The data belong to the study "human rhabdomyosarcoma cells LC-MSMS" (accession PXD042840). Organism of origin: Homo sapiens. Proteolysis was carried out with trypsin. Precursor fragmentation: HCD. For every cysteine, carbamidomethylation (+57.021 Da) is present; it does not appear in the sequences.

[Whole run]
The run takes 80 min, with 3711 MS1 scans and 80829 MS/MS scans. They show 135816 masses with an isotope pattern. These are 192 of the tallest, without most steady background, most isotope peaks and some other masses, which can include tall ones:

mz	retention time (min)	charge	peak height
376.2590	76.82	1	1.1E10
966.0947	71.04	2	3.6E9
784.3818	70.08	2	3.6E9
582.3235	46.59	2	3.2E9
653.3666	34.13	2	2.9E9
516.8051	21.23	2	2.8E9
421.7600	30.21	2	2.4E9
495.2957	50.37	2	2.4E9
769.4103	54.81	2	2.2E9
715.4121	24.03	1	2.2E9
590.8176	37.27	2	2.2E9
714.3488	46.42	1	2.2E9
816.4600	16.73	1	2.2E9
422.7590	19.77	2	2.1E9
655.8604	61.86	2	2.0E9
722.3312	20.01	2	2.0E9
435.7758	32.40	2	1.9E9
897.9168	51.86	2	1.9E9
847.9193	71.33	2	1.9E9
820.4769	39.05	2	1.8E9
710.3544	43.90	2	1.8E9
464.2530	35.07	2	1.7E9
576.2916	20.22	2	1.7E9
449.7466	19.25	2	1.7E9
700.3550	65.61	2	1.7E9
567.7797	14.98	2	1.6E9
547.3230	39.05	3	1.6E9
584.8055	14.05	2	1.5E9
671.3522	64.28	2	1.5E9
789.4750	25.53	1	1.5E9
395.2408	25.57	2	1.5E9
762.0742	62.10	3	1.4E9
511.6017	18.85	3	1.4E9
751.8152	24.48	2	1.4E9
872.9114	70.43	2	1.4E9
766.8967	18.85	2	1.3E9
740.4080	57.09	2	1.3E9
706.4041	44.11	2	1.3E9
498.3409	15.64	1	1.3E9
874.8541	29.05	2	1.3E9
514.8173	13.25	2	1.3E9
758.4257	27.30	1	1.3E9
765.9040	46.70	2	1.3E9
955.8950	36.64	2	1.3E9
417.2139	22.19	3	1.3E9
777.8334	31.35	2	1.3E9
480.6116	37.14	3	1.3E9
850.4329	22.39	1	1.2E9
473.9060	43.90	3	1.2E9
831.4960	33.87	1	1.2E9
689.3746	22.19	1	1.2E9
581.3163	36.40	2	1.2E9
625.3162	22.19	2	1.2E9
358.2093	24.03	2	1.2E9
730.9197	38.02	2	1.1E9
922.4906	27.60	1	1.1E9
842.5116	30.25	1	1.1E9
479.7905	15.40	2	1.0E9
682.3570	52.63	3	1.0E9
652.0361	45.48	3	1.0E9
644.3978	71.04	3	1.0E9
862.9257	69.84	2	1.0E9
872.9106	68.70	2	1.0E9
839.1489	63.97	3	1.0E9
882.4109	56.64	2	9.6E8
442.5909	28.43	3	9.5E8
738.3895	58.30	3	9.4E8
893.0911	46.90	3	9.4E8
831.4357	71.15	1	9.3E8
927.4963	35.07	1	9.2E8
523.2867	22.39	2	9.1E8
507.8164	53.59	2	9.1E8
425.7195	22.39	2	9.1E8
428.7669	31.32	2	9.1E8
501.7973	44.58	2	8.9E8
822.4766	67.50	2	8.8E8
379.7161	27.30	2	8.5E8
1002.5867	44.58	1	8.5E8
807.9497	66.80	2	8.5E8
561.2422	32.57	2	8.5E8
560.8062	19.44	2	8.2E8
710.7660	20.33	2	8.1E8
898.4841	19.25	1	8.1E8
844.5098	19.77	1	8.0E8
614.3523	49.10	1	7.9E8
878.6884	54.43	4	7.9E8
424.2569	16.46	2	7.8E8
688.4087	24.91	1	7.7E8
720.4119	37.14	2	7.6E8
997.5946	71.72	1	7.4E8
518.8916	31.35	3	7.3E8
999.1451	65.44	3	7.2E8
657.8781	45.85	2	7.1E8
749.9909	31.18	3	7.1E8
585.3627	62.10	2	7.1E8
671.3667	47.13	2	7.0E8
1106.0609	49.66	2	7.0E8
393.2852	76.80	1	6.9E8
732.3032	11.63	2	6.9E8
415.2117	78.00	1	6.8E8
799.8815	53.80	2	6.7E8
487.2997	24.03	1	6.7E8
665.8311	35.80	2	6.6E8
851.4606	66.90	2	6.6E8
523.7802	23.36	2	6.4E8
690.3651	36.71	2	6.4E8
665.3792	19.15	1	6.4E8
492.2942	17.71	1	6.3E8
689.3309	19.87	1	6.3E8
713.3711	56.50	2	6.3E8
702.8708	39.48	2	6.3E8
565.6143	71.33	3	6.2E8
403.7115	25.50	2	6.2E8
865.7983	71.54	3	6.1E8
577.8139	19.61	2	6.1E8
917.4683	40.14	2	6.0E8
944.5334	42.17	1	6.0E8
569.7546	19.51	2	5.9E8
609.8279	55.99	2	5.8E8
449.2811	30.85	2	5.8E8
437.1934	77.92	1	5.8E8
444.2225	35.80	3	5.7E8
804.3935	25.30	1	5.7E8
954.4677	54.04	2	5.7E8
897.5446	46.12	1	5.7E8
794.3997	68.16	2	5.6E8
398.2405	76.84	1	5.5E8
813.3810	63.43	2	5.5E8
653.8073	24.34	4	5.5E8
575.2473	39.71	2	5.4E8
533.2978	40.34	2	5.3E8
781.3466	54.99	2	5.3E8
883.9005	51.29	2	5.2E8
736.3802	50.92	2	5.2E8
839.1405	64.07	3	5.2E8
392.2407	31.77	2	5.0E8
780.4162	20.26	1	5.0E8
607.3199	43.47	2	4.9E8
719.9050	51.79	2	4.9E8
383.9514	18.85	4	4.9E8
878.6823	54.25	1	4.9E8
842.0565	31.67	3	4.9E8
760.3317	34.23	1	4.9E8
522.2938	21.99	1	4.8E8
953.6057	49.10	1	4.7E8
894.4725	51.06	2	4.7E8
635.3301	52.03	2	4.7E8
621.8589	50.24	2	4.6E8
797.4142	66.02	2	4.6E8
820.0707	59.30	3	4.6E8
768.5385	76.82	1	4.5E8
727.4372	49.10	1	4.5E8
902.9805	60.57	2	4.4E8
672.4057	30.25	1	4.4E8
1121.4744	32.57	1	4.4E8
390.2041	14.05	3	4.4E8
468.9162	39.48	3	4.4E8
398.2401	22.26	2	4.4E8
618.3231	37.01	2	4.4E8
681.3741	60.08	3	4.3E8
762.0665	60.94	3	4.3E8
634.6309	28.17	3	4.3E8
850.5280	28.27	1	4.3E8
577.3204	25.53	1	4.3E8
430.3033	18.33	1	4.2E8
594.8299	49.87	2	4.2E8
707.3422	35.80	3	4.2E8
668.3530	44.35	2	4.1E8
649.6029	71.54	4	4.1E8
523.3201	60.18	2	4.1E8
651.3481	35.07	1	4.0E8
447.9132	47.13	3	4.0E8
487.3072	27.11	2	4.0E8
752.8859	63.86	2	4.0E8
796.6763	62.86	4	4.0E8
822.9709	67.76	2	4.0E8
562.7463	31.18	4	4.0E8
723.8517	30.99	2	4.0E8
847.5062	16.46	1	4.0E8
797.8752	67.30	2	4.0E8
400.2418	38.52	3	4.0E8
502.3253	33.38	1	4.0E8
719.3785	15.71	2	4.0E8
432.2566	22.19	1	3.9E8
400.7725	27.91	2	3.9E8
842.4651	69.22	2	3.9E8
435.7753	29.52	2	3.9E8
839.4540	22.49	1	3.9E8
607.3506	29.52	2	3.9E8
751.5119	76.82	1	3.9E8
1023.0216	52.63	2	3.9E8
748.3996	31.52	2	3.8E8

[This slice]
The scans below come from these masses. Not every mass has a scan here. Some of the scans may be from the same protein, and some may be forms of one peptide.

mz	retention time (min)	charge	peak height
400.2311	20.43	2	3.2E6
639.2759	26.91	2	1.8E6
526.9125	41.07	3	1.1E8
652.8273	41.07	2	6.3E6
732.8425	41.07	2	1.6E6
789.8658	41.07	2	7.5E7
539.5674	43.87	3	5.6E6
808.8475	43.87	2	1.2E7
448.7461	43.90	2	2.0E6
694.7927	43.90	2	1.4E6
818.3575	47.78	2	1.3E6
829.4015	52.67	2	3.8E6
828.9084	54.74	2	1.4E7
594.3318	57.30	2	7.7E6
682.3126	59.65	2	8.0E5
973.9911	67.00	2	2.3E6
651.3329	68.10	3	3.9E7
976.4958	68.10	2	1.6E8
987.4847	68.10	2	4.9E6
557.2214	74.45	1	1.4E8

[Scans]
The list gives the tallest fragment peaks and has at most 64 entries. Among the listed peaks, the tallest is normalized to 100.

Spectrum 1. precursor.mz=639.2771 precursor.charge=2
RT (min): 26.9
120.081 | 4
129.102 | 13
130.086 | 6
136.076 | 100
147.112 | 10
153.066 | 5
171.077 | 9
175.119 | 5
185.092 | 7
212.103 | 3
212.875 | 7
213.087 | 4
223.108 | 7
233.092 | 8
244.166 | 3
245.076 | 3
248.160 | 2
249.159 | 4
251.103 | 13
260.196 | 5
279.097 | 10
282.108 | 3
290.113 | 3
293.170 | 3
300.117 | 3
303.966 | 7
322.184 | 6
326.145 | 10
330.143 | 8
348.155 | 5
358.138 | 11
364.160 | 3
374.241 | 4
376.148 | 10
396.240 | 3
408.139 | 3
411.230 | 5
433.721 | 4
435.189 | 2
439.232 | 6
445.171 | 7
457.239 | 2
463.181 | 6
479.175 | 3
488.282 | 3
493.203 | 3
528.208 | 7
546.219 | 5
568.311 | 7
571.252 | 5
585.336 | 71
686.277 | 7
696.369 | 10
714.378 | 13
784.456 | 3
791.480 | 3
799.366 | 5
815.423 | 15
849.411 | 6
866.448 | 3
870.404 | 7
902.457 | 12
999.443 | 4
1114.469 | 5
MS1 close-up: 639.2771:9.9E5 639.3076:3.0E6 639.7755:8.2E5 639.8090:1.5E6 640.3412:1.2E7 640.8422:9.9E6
Proposed peptide: YDEAIDCYTK, 90%
Assignments:
m/z 129.102: y1-H2O
m/z 130.086: y1-NH3
m/z 136.076: imm Y
m/z 147.112: y1
m/z 248.160: y2
m/z 251.103: a2
m/z 279.097: b2
m/z 408.139: b3
m/z 479.175: b4
m/z 571.252: y4
m/z 686.277: y5
m/z 799.366: y6
m/z 870.404: y7
m/z 999.443: y8
m/z 1114.469: y9

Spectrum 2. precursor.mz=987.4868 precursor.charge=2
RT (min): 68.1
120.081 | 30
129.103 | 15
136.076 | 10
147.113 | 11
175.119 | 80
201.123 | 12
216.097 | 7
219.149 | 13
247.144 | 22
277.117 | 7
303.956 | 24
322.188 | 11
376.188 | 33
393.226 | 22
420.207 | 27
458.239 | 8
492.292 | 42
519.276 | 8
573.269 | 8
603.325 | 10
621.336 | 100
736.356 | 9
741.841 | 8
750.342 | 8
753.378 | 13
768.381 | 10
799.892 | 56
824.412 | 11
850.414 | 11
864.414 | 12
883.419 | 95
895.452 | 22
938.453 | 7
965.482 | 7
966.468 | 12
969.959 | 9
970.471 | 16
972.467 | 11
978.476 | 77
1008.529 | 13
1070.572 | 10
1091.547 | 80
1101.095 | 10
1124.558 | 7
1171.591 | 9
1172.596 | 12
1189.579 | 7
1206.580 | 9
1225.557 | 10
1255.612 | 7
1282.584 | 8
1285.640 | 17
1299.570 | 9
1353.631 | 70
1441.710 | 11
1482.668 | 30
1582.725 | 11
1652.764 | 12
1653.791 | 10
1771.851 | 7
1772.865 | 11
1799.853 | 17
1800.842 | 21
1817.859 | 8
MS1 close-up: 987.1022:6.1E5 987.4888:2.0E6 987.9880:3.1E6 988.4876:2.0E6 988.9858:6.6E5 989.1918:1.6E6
Proposed peptide: not identified

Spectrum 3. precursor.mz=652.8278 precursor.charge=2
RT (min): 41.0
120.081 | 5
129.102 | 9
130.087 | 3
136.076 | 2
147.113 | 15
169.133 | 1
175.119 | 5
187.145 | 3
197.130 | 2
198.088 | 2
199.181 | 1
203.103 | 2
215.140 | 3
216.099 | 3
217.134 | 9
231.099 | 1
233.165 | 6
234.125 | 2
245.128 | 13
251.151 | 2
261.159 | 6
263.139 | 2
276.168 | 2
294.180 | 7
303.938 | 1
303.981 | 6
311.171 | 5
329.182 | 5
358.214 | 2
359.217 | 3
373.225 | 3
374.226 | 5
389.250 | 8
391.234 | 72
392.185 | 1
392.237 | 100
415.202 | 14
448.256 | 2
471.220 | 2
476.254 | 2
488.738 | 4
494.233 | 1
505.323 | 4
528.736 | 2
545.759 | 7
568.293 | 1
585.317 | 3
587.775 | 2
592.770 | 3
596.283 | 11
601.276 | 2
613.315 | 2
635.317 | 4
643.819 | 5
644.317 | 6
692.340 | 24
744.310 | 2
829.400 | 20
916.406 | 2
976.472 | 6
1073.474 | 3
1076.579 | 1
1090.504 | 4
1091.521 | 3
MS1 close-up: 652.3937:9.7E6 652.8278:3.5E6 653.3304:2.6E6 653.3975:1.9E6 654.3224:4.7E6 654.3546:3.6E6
Proposed peptide: LTNFHGMDLTR, 99%
Assignments:
m/z 120.081: imm F
m/z 175.119: y1
m/z 187.145: a2
m/z 197.130: b2-H2O
m/z 215.140: b2
m/z 276.168: y2
m/z 311.171: b3-H2O
m/z 329.182: b3
m/z 389.250: y3
m/z 392.185: b7-H2O++
m/z 415.202: y7++
m/z 448.256: a4
m/z 476.254: b4
m/z 488.738: y8++
m/z 545.759: y9++
m/z 585.317: a5
m/z 587.775: y10-NH3++
m/z 596.283: y10++
m/z 613.315: b5
m/z 635.317: y5
m/z 643.819: p-H2O++
m/z 644.317: p-NH3++
m/z 692.340: y6
m/z 829.400: y7
m/z 916.406: b8
m/z 976.472: y8
m/z 1073.474: y9-NH3
m/z 1090.504: y9

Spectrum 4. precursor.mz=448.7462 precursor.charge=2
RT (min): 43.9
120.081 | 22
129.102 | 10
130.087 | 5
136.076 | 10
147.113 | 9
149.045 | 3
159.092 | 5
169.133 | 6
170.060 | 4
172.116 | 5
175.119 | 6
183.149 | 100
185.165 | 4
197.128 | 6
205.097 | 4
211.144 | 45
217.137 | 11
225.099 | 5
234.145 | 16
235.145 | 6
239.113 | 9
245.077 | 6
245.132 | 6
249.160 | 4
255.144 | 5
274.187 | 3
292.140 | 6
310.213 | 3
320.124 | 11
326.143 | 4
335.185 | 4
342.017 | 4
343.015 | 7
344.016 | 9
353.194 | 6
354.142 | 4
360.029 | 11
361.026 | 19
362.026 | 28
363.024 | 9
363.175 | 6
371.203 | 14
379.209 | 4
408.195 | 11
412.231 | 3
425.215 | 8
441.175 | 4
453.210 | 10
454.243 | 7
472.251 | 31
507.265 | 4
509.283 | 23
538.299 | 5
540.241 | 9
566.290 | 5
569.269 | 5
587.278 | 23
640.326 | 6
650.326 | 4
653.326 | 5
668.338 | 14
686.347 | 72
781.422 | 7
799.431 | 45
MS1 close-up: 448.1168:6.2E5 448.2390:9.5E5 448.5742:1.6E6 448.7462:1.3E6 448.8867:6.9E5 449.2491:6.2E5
Proposed peptide: not identified
A peptide near this m/z would explain some peaks: MLYVPVMPGHAK, charge 3, m/z 448.24; its peaks: y1 147.113, b2 245.132, b3 408.195, y4 412.231, b4 507.265, y5 509.283, y6 640.326

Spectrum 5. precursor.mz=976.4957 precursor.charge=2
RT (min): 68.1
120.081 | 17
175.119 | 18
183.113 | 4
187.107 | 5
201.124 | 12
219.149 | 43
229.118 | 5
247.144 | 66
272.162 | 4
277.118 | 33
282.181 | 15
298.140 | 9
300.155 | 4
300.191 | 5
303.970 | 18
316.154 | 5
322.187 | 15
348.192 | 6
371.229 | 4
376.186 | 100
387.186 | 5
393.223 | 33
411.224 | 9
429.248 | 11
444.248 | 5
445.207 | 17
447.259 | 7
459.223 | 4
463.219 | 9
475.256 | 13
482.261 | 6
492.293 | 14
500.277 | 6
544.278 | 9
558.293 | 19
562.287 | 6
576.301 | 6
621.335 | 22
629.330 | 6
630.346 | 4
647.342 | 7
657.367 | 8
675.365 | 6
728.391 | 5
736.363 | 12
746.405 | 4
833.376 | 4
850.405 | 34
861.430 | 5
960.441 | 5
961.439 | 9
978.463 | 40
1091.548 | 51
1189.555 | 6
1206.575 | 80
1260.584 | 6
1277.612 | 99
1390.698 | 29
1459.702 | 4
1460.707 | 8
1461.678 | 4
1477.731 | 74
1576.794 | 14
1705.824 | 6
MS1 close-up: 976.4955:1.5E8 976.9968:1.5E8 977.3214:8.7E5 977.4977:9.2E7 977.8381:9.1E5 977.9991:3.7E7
Proposed peptide: VFEVSLADLQNDEVAFR, 99%
Assignments:
m/z 120.081: imm F
m/z 175.119: y1
m/z 183.113: internal SL-H2O
m/z 187.107: internal VS
m/z 201.124: internal SL
m/z 219.149: a2
m/z 229.118: internal EV
m/z 247.144: b2
m/z 272.162: internal SLA
m/z 277.118: internal FE
m/z 282.181: internal VSL-H2O
m/z 300.155: internal LAD
m/z 300.191: internal VSL
m/z 322.187: y2
m/z 348.192: a3
m/z 371.229: internal VSLA
m/z 376.186: b3
m/z 387.186: internal SLAD
m/z 393.223: y3
m/z 447.259: a4
m/z 463.219: internal FEVS
m/z 475.256: b4
m/z 492.293: y4
m/z 544.278: b5-H2O
m/z 562.287: b5
m/z 621.335: y5
m/z 675.365: b6
m/z 728.391: b7-H2O
m/z 736.363: y6
m/z 746.405: b7
m/z 833.376: y7-NH3
m/z 850.405: y7
m/z 861.430: b8
m/z 961.439: y8-NH3
m/z 978.463: y8
m/z 1091.548: y9
m/z 1189.555: y10-NH3
m/z 1206.575: y10
m/z 1260.584: y11-NH3
m/z 1277.612: y11
m/z 1390.698: y12
m/z 1477.731: y13
m/z 1576.794: y14
m/z 1705.824: y15

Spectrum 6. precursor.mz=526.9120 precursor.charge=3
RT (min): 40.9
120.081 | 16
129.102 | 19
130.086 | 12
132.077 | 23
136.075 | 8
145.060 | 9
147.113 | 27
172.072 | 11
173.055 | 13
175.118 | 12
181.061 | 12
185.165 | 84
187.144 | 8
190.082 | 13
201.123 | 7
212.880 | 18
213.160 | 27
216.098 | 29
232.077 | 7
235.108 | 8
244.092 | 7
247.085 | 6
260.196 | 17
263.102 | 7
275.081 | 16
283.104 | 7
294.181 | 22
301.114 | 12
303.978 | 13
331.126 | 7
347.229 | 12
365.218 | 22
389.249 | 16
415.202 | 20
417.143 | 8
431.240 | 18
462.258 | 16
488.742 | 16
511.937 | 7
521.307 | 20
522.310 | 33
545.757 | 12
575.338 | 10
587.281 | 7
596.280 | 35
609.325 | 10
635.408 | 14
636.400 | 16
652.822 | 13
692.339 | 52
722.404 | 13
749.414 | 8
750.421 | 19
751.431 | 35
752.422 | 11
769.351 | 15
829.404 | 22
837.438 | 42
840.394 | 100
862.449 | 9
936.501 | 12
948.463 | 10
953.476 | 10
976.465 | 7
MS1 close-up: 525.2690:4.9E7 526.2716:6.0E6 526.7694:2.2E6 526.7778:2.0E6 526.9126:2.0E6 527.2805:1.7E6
Against scan 3, this peptide measures about 274.07 Da heavier. The two peak together, so the shorter may have broken off the longer in the ion source. The peaks in common include that scan's y1, y3, y6, y7, y7++, y8, y9++ and y10++.
Proposed peptide: NCLTNFHGMDLTR, 99%
Assignments:
m/z 120.081: imm F
m/z 175.118: y1
m/z 247.085: a2
m/z 275.081: b2
m/z 389.249: y3
m/z 415.202: y7++
m/z 545.757: y9++
m/z 587.281: y10-H2O++
m/z 596.280: y10++
m/z 652.822: y11++
m/z 692.339: y6
m/z 829.404: y7
m/z 976.465: y8

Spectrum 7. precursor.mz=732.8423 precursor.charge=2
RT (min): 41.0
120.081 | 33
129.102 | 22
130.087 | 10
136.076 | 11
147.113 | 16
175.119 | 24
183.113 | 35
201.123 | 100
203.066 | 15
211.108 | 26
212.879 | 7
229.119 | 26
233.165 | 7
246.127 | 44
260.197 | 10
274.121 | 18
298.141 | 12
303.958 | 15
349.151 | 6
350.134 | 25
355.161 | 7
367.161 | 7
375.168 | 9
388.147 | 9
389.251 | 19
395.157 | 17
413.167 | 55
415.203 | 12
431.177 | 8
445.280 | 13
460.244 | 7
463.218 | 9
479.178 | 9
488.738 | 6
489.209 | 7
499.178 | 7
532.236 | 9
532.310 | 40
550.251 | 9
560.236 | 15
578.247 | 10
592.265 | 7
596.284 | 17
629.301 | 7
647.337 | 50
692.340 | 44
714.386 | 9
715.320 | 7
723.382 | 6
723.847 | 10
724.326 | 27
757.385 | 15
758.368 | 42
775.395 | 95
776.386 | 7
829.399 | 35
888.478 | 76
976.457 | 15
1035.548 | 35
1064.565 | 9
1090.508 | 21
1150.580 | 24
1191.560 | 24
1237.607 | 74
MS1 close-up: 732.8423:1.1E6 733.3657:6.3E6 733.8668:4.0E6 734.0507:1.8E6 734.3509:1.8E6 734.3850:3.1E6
Against scan 6, this peptide measures about 114.04 Da lighter. The two peak together, so the shorter may have broken off the longer in the ion source. Shared peaks include scan 6's y1, y3, y6, y7, y7++, y8 and y10++. Moved by the same mass, divided by the ion's charge: scan 6's y9++ to 488.738 (y8++ here).
Proposed peptide: CLTNFHGMDLTR, 99%
Assignments:
m/z 120.081: imm F
m/z 175.119: y1
m/z 246.127: a2
m/z 274.121: b2
m/z 375.168: b3
m/z 389.251: y3
m/z 415.203: y7++
m/z 488.738: y8++
m/z 489.209: b4
m/z 596.284: y10++
m/z 692.340: y6
m/z 724.326: p-NH3++
m/z 829.399: y7
m/z 976.457: y8
m/z 1090.508: y9
m/z 1191.560: y10

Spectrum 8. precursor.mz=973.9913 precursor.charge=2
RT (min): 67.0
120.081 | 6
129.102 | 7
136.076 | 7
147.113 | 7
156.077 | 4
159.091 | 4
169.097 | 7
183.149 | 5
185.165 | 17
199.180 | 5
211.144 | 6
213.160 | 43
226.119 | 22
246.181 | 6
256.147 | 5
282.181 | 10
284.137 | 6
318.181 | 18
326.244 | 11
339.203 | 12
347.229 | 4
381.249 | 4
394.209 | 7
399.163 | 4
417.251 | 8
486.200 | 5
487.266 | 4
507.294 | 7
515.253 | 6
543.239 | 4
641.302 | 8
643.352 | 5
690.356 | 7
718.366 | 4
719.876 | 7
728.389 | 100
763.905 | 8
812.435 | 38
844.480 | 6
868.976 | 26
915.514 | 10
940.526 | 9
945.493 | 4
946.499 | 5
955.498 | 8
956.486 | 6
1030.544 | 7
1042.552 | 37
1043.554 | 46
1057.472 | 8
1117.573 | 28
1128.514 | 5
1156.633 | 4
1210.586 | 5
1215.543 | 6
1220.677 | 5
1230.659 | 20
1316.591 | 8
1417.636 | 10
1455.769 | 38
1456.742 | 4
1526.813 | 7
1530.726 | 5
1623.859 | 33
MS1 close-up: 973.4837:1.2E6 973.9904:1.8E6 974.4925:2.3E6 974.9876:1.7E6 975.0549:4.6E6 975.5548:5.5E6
Proposed peptide: GFIVLTTSAGIMDHEEAR, 90%
Assignments:
m/z 120.081: imm F
m/z 318.181: b3
m/z 417.251: b4
m/z 641.302: y5
m/z 1057.472: y9
m/z 1128.514: y10
m/z 1215.543: y11
m/z 1316.591: y12
m/z 1417.636: y13
m/z 1530.726: y14

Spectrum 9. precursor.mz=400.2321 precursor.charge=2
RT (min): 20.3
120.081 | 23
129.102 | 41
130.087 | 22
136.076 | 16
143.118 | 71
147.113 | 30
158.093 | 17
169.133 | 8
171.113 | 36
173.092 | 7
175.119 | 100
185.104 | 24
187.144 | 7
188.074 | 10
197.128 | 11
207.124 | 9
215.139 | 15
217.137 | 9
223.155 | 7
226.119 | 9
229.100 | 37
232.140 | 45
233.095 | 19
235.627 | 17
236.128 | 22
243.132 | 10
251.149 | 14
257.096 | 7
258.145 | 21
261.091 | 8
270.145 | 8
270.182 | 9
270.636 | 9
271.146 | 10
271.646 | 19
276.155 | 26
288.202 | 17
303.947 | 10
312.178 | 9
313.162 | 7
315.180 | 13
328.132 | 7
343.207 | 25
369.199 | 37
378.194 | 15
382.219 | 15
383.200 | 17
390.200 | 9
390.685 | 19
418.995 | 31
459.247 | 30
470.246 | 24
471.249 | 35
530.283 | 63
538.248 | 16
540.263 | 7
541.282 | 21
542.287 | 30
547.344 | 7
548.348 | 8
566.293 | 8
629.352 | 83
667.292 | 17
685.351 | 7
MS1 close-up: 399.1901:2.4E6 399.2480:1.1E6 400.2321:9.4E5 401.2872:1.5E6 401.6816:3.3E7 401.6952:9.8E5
Proposed peptide: AVVAFHR, 98%
Assignments:
m/z 120.081: imm F
m/z 143.118: a2
m/z 158.093: y1-NH3
m/z 171.113: b2
m/z 175.119: y1
m/z 270.182: b3
m/z 312.178: y2
m/z 315.180: y5++
m/z 459.247: y3
m/z 530.283: y4
m/z 629.352: y5

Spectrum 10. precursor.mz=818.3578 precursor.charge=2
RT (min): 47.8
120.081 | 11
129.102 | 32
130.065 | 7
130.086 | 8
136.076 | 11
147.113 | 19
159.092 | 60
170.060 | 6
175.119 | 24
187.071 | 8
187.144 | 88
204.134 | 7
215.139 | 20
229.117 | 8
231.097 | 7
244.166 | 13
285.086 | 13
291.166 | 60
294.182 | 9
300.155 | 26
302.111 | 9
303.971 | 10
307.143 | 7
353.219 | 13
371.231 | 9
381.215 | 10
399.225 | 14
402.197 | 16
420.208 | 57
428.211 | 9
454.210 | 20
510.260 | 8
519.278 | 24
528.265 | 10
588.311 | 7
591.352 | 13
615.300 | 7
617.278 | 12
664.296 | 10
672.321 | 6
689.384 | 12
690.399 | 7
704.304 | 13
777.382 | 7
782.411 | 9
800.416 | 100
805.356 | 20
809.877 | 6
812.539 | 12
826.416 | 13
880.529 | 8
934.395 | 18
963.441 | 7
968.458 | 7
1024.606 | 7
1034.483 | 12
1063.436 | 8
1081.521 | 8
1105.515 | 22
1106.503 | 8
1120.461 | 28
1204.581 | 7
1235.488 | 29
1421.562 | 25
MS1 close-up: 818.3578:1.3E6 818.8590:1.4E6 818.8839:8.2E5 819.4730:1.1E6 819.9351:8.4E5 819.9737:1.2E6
Proposed peptide: TIWDGEETSYCFK, 99%
Assignments:
m/z 120.081: imm F
m/z 129.102: y1-H2O
m/z 130.086: y1-NH3
m/z 136.076: imm Y
m/z 147.113: y1
m/z 159.092: imm W
m/z 187.144: a2
m/z 215.139: b2
m/z 294.182: y2
m/z 454.210: y3
m/z 617.278: y4
m/z 704.304: y5
m/z 805.356: y6
m/z 934.395: y7
m/z 1063.436: y8
m/z 1120.461: y9
m/z 1235.488: y10
m/z 1421.562: y11

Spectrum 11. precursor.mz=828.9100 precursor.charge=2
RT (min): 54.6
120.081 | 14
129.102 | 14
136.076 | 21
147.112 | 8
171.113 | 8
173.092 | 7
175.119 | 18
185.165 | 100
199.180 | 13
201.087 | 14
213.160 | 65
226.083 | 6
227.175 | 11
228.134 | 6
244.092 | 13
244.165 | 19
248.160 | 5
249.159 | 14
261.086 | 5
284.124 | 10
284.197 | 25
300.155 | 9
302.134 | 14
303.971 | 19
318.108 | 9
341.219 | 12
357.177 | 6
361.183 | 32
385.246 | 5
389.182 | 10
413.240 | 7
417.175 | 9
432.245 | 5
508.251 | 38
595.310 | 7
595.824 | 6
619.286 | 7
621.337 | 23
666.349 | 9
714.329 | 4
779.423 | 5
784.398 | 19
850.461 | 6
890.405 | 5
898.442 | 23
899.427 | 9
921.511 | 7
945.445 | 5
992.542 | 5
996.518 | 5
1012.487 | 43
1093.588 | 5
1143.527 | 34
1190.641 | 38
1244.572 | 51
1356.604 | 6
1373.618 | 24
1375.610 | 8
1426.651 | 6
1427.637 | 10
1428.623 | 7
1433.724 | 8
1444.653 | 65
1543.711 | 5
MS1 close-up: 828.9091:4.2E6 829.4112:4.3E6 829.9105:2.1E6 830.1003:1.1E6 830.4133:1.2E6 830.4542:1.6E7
Proposed peptide: IVAETMNNYLFGER, 99%
Assignments:
m/z 120.081: imm F
m/z 136.076: imm Y
m/z 171.113: internal VA
m/z 173.092: internal AE-CO
m/z 175.119: y1
m/z 185.165: a2
m/z 201.087: internal AE
m/z 213.160: b2
m/z 284.124: internal AET-H2O
m/z 284.197: b3
m/z 300.155: internal VAE
m/z 302.134: internal AET
m/z 361.183: y3
m/z 385.246: a4
m/z 413.240: b4
m/z 508.251: y4
m/z 621.337: y5
m/z 784.398: y6
m/z 898.442: y7
m/z 1012.487: y8
m/z 1143.527: y9
m/z 1244.572: y10
m/z 1373.618: y11
m/z 1426.651: y12-H2O
m/z 1427.637: y12-NH3
m/z 1444.653: y12
m/z 1543.711: y13

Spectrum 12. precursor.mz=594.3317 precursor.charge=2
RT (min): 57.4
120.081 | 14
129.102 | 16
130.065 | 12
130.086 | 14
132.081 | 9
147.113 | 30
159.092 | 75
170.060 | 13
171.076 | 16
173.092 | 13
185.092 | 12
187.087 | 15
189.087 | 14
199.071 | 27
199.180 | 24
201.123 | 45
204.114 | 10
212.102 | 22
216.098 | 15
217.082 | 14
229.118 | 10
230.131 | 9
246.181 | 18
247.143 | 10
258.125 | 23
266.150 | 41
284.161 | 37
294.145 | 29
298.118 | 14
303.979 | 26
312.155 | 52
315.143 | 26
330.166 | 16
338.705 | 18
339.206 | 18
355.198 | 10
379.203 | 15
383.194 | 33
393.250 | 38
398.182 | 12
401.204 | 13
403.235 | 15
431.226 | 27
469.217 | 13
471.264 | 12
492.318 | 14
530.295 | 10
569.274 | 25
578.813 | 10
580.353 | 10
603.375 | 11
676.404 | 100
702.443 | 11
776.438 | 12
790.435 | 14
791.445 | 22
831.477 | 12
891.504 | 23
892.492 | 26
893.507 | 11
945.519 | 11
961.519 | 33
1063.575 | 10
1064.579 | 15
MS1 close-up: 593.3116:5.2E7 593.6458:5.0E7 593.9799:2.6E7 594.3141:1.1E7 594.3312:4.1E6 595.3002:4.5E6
Proposed peptide: DLQEVIELTK, 90%
Assignments:
m/z 129.102: y1-H2O
m/z 130.086: y1-NH3
m/z 147.113: y1
m/z 201.123: a2
m/z 229.118: b2
m/z 471.264: y8-H2O++
m/z 603.375: y5
m/z 702.443: y6
m/z 831.477: y7

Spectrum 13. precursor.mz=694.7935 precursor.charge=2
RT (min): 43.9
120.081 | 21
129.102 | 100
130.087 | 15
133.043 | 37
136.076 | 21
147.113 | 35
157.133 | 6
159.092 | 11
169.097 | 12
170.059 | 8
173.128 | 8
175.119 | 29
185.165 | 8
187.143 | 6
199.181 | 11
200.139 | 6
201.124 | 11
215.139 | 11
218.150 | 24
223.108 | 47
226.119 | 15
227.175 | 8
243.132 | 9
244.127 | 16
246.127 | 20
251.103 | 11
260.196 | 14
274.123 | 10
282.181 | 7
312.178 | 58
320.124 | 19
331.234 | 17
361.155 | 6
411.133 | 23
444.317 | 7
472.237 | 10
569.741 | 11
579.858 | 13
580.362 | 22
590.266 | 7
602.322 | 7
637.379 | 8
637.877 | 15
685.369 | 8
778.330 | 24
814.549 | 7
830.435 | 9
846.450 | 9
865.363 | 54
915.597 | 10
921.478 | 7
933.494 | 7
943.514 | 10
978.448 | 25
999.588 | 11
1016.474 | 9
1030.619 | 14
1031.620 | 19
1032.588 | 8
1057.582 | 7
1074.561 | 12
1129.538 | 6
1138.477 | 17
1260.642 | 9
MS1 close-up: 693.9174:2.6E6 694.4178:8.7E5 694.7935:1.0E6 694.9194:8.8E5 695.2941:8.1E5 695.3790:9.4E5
Proposed peptide: SYCLSGMYDHR, 99%
Assignments:
m/z 133.043: imm C(cam)
m/z 136.076: imm Y
m/z 175.119: y1
m/z 223.108: a2
m/z 251.103: b2
m/z 312.178: y2
m/z 361.155: y5++
m/z 411.133: b3
m/z 569.741: y9++
m/z 590.266: y4
m/z 778.330: y6
m/z 865.363: y7
m/z 978.448: y8
m/z 1138.477: y9

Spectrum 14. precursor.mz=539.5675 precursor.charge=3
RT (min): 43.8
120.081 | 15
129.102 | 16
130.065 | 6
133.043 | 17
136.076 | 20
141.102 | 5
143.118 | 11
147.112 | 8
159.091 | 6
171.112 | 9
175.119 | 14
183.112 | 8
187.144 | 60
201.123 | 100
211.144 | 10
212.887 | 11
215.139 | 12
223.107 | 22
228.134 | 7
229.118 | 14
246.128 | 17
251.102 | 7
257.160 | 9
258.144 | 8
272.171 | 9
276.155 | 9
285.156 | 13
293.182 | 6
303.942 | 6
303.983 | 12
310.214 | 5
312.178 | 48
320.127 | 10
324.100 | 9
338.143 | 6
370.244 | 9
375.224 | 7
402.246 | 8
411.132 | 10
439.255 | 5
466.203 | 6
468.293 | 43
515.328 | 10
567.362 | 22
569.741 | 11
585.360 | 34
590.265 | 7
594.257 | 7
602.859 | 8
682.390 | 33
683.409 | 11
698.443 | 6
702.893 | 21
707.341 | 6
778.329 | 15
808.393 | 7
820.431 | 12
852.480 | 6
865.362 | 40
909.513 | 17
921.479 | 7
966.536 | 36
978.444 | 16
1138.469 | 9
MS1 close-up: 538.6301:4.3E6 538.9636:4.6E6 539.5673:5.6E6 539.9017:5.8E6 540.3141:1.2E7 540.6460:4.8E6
Compared with scan 13, the neutral mass is about 228.11 Da heavier. The peaks in common include that scan's y1, y2, y4, y6, y7, y8, y9 and y9++.
Proposed peptide: DLSYCLSGMYDHR, 99%
Assignments:
m/z 133.043: imm C(cam)
m/z 136.076: imm Y
m/z 175.119: y1
m/z 201.123: a2
m/z 229.118: b2
m/z 258.144: internal LSG
m/z 312.178: y2
m/z 411.132: internal SYC
m/z 569.741: y9++
m/z 590.265: y4
m/z 778.329: y6
m/z 865.362: y7
m/z 978.444: y8
m/z 1138.469: y9
Likely interfering peptide: IGGGIDVPVPR, charge 2, m/z 540.32; its peaks: b2 171.112, b3 228.134, y2 272.171, b4 285.156, y4 468.293, y5 567.362, y6 682.390, y9 909.513, y10 966.536

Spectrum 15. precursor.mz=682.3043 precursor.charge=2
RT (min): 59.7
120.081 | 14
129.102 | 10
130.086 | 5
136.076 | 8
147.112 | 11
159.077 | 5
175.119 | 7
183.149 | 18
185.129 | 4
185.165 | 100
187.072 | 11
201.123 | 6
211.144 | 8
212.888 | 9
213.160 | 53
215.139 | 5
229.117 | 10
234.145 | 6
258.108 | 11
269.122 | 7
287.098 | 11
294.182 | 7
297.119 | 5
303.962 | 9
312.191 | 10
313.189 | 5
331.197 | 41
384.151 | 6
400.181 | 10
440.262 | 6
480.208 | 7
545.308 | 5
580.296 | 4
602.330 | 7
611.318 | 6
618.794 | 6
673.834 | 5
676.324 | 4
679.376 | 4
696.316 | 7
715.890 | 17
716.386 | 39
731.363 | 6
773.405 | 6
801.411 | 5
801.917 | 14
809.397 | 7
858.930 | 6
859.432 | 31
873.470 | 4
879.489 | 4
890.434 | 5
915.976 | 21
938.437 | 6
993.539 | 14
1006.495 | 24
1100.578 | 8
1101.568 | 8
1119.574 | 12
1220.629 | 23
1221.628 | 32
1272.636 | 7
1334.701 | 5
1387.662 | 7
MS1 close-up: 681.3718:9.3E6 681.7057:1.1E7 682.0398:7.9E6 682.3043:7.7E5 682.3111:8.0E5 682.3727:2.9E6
Proposed peptide: [Gln->pyro-Glu]-QNAEELQDFMR, 90%
Assignments:
m/z 120.081: imm F
m/z 175.119: y1
m/z 269.122: a3
m/z 297.119: b3
m/z 696.316: y5
m/z 809.397: y6
m/z 938.437: y7

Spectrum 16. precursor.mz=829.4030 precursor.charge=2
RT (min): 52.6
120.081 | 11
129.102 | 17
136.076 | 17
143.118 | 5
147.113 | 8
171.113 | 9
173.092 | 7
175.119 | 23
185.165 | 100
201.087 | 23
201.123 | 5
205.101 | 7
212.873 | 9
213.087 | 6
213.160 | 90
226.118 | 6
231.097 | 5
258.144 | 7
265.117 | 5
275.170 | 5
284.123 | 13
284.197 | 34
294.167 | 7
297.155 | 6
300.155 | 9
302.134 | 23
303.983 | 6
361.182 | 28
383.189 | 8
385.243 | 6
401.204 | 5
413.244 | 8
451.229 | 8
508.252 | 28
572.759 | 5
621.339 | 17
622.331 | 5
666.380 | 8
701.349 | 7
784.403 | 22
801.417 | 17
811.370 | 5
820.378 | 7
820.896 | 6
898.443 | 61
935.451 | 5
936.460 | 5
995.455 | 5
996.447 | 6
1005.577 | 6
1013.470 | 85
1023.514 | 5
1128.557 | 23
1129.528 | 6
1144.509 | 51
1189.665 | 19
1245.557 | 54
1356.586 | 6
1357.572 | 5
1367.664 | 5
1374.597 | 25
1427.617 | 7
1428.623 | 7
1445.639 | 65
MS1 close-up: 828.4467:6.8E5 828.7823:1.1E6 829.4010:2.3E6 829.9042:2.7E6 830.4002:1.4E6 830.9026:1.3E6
Relative to scan 11, this peptide measures about 0.99 Da heavier. The peaks in common include scan 11's b3, b4, y1, y3, y4, y5, y6 and y7. Moved by the same mass: scan 11's y8 to 1013.470, y9 to 1144.509, y10 to 1245.557, y11 to 1374.597, y12 to 1445.639.
Proposed peptide: IVAETMN[Deamidated]NYLFGER, 98%
Assignments:
m/z 120.081: imm F
m/z 136.076: imm Y
m/z 143.118: internal VA-CO
m/z 171.113: internal VA
m/z 173.092: internal AE-CO
m/z 175.119: y1
m/z 185.165: a2
m/z 201.087: internal AE
m/z 213.087: internal ET-H2O
m/z 213.160: b2
m/z 231.097: internal ET
m/z 284.123: internal AET-H2O
m/z 284.197: b3
m/z 300.155: internal VAE
m/z 302.134: internal AET
m/z 361.182: y3
m/z 385.243: a4
m/z 401.204: internal VAET
m/z 413.244: b4
m/z 508.252: y4
m/z 572.759: y9++
m/z 621.339: y5
m/z 784.403: y6
m/z 898.443: y7
m/z 995.455: y8-H2O
m/z 996.447: y8-NH3
m/z 1013.470: y8
m/z 1144.509: y9
m/z 1245.557: y10
m/z 1356.586: y11-H2O
m/z 1357.572: y11-NH3
m/z 1374.597: y11
m/z 1427.617: y12-H2O
m/z 1428.623: y12-NH3
m/z 1445.639: y12

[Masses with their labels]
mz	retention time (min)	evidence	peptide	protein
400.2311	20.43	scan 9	AVVAFHR	SIX1 (or a close relative)
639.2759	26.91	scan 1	YDEAIDCYTK	RPAP3
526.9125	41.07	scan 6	NCLTNFHGMDLTR	RPS3A
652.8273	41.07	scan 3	LTNFHGMDLTR	RPS3A
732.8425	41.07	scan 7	CLTNFHGMDLTR	RPS3A
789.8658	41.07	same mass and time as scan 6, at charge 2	NCLTNFHGMDLTR	RPS3A
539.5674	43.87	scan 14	DLSYCLSGMYDHR	HNRNPF
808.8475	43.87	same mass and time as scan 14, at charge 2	DLSYCLSGMYDHR	HNRNPF
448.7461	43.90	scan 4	unknown	-
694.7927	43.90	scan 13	SYCLSGMYDHR	HNRNPF
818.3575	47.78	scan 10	TIWDGEETSYCFK	SIX1
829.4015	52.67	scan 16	IVAETMN[Deamidated]NYLFGER	NIFK
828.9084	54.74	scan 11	IVAETMNNYLFGER	NIFK
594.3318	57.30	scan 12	DLQEVIELTK	SMNDC1
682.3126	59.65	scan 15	[Gln->pyro-Glu]-QNAEELQDFMR	RPAP3
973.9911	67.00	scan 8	GFIVLTTSAGIMDHEEAR	RPS15A
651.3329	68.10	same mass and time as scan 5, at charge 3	VFEVSLADLQNDEVAFR	RPS3A
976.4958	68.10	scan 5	VFEVSLADLQNDEVAFR	RPS3A
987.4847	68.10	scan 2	unknown	-
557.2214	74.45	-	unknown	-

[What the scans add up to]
- Scans 1 and 15: 2 peptides of RNA polymerase II-associated protein 3 (RPAP3, Q9H6T3). These scans cover residues 16-26 and 149-158 of its 665 residues.
- Scans 3, 5, 6 and 7: 4 peptides of Small ribosomal subunit protein eS1 (RPS3A, P61247). These scans cover residues 66-82 and 95-107 of its 264 residues.
- Scans 9 and 10: 2 peptides of Homeobox protein SIX1 (SIX1, Q15475). These scans cover residues 54-60 and 120-132 of its 284 residues. 1 of the peptides could also come from a close relative.
- Scans 13 and 14: 2 peptides of Heterogeneous nuclear ribonucleoprotein F (HNRNPF, P52597). These scans cover residues 263-275 of its 415 residues.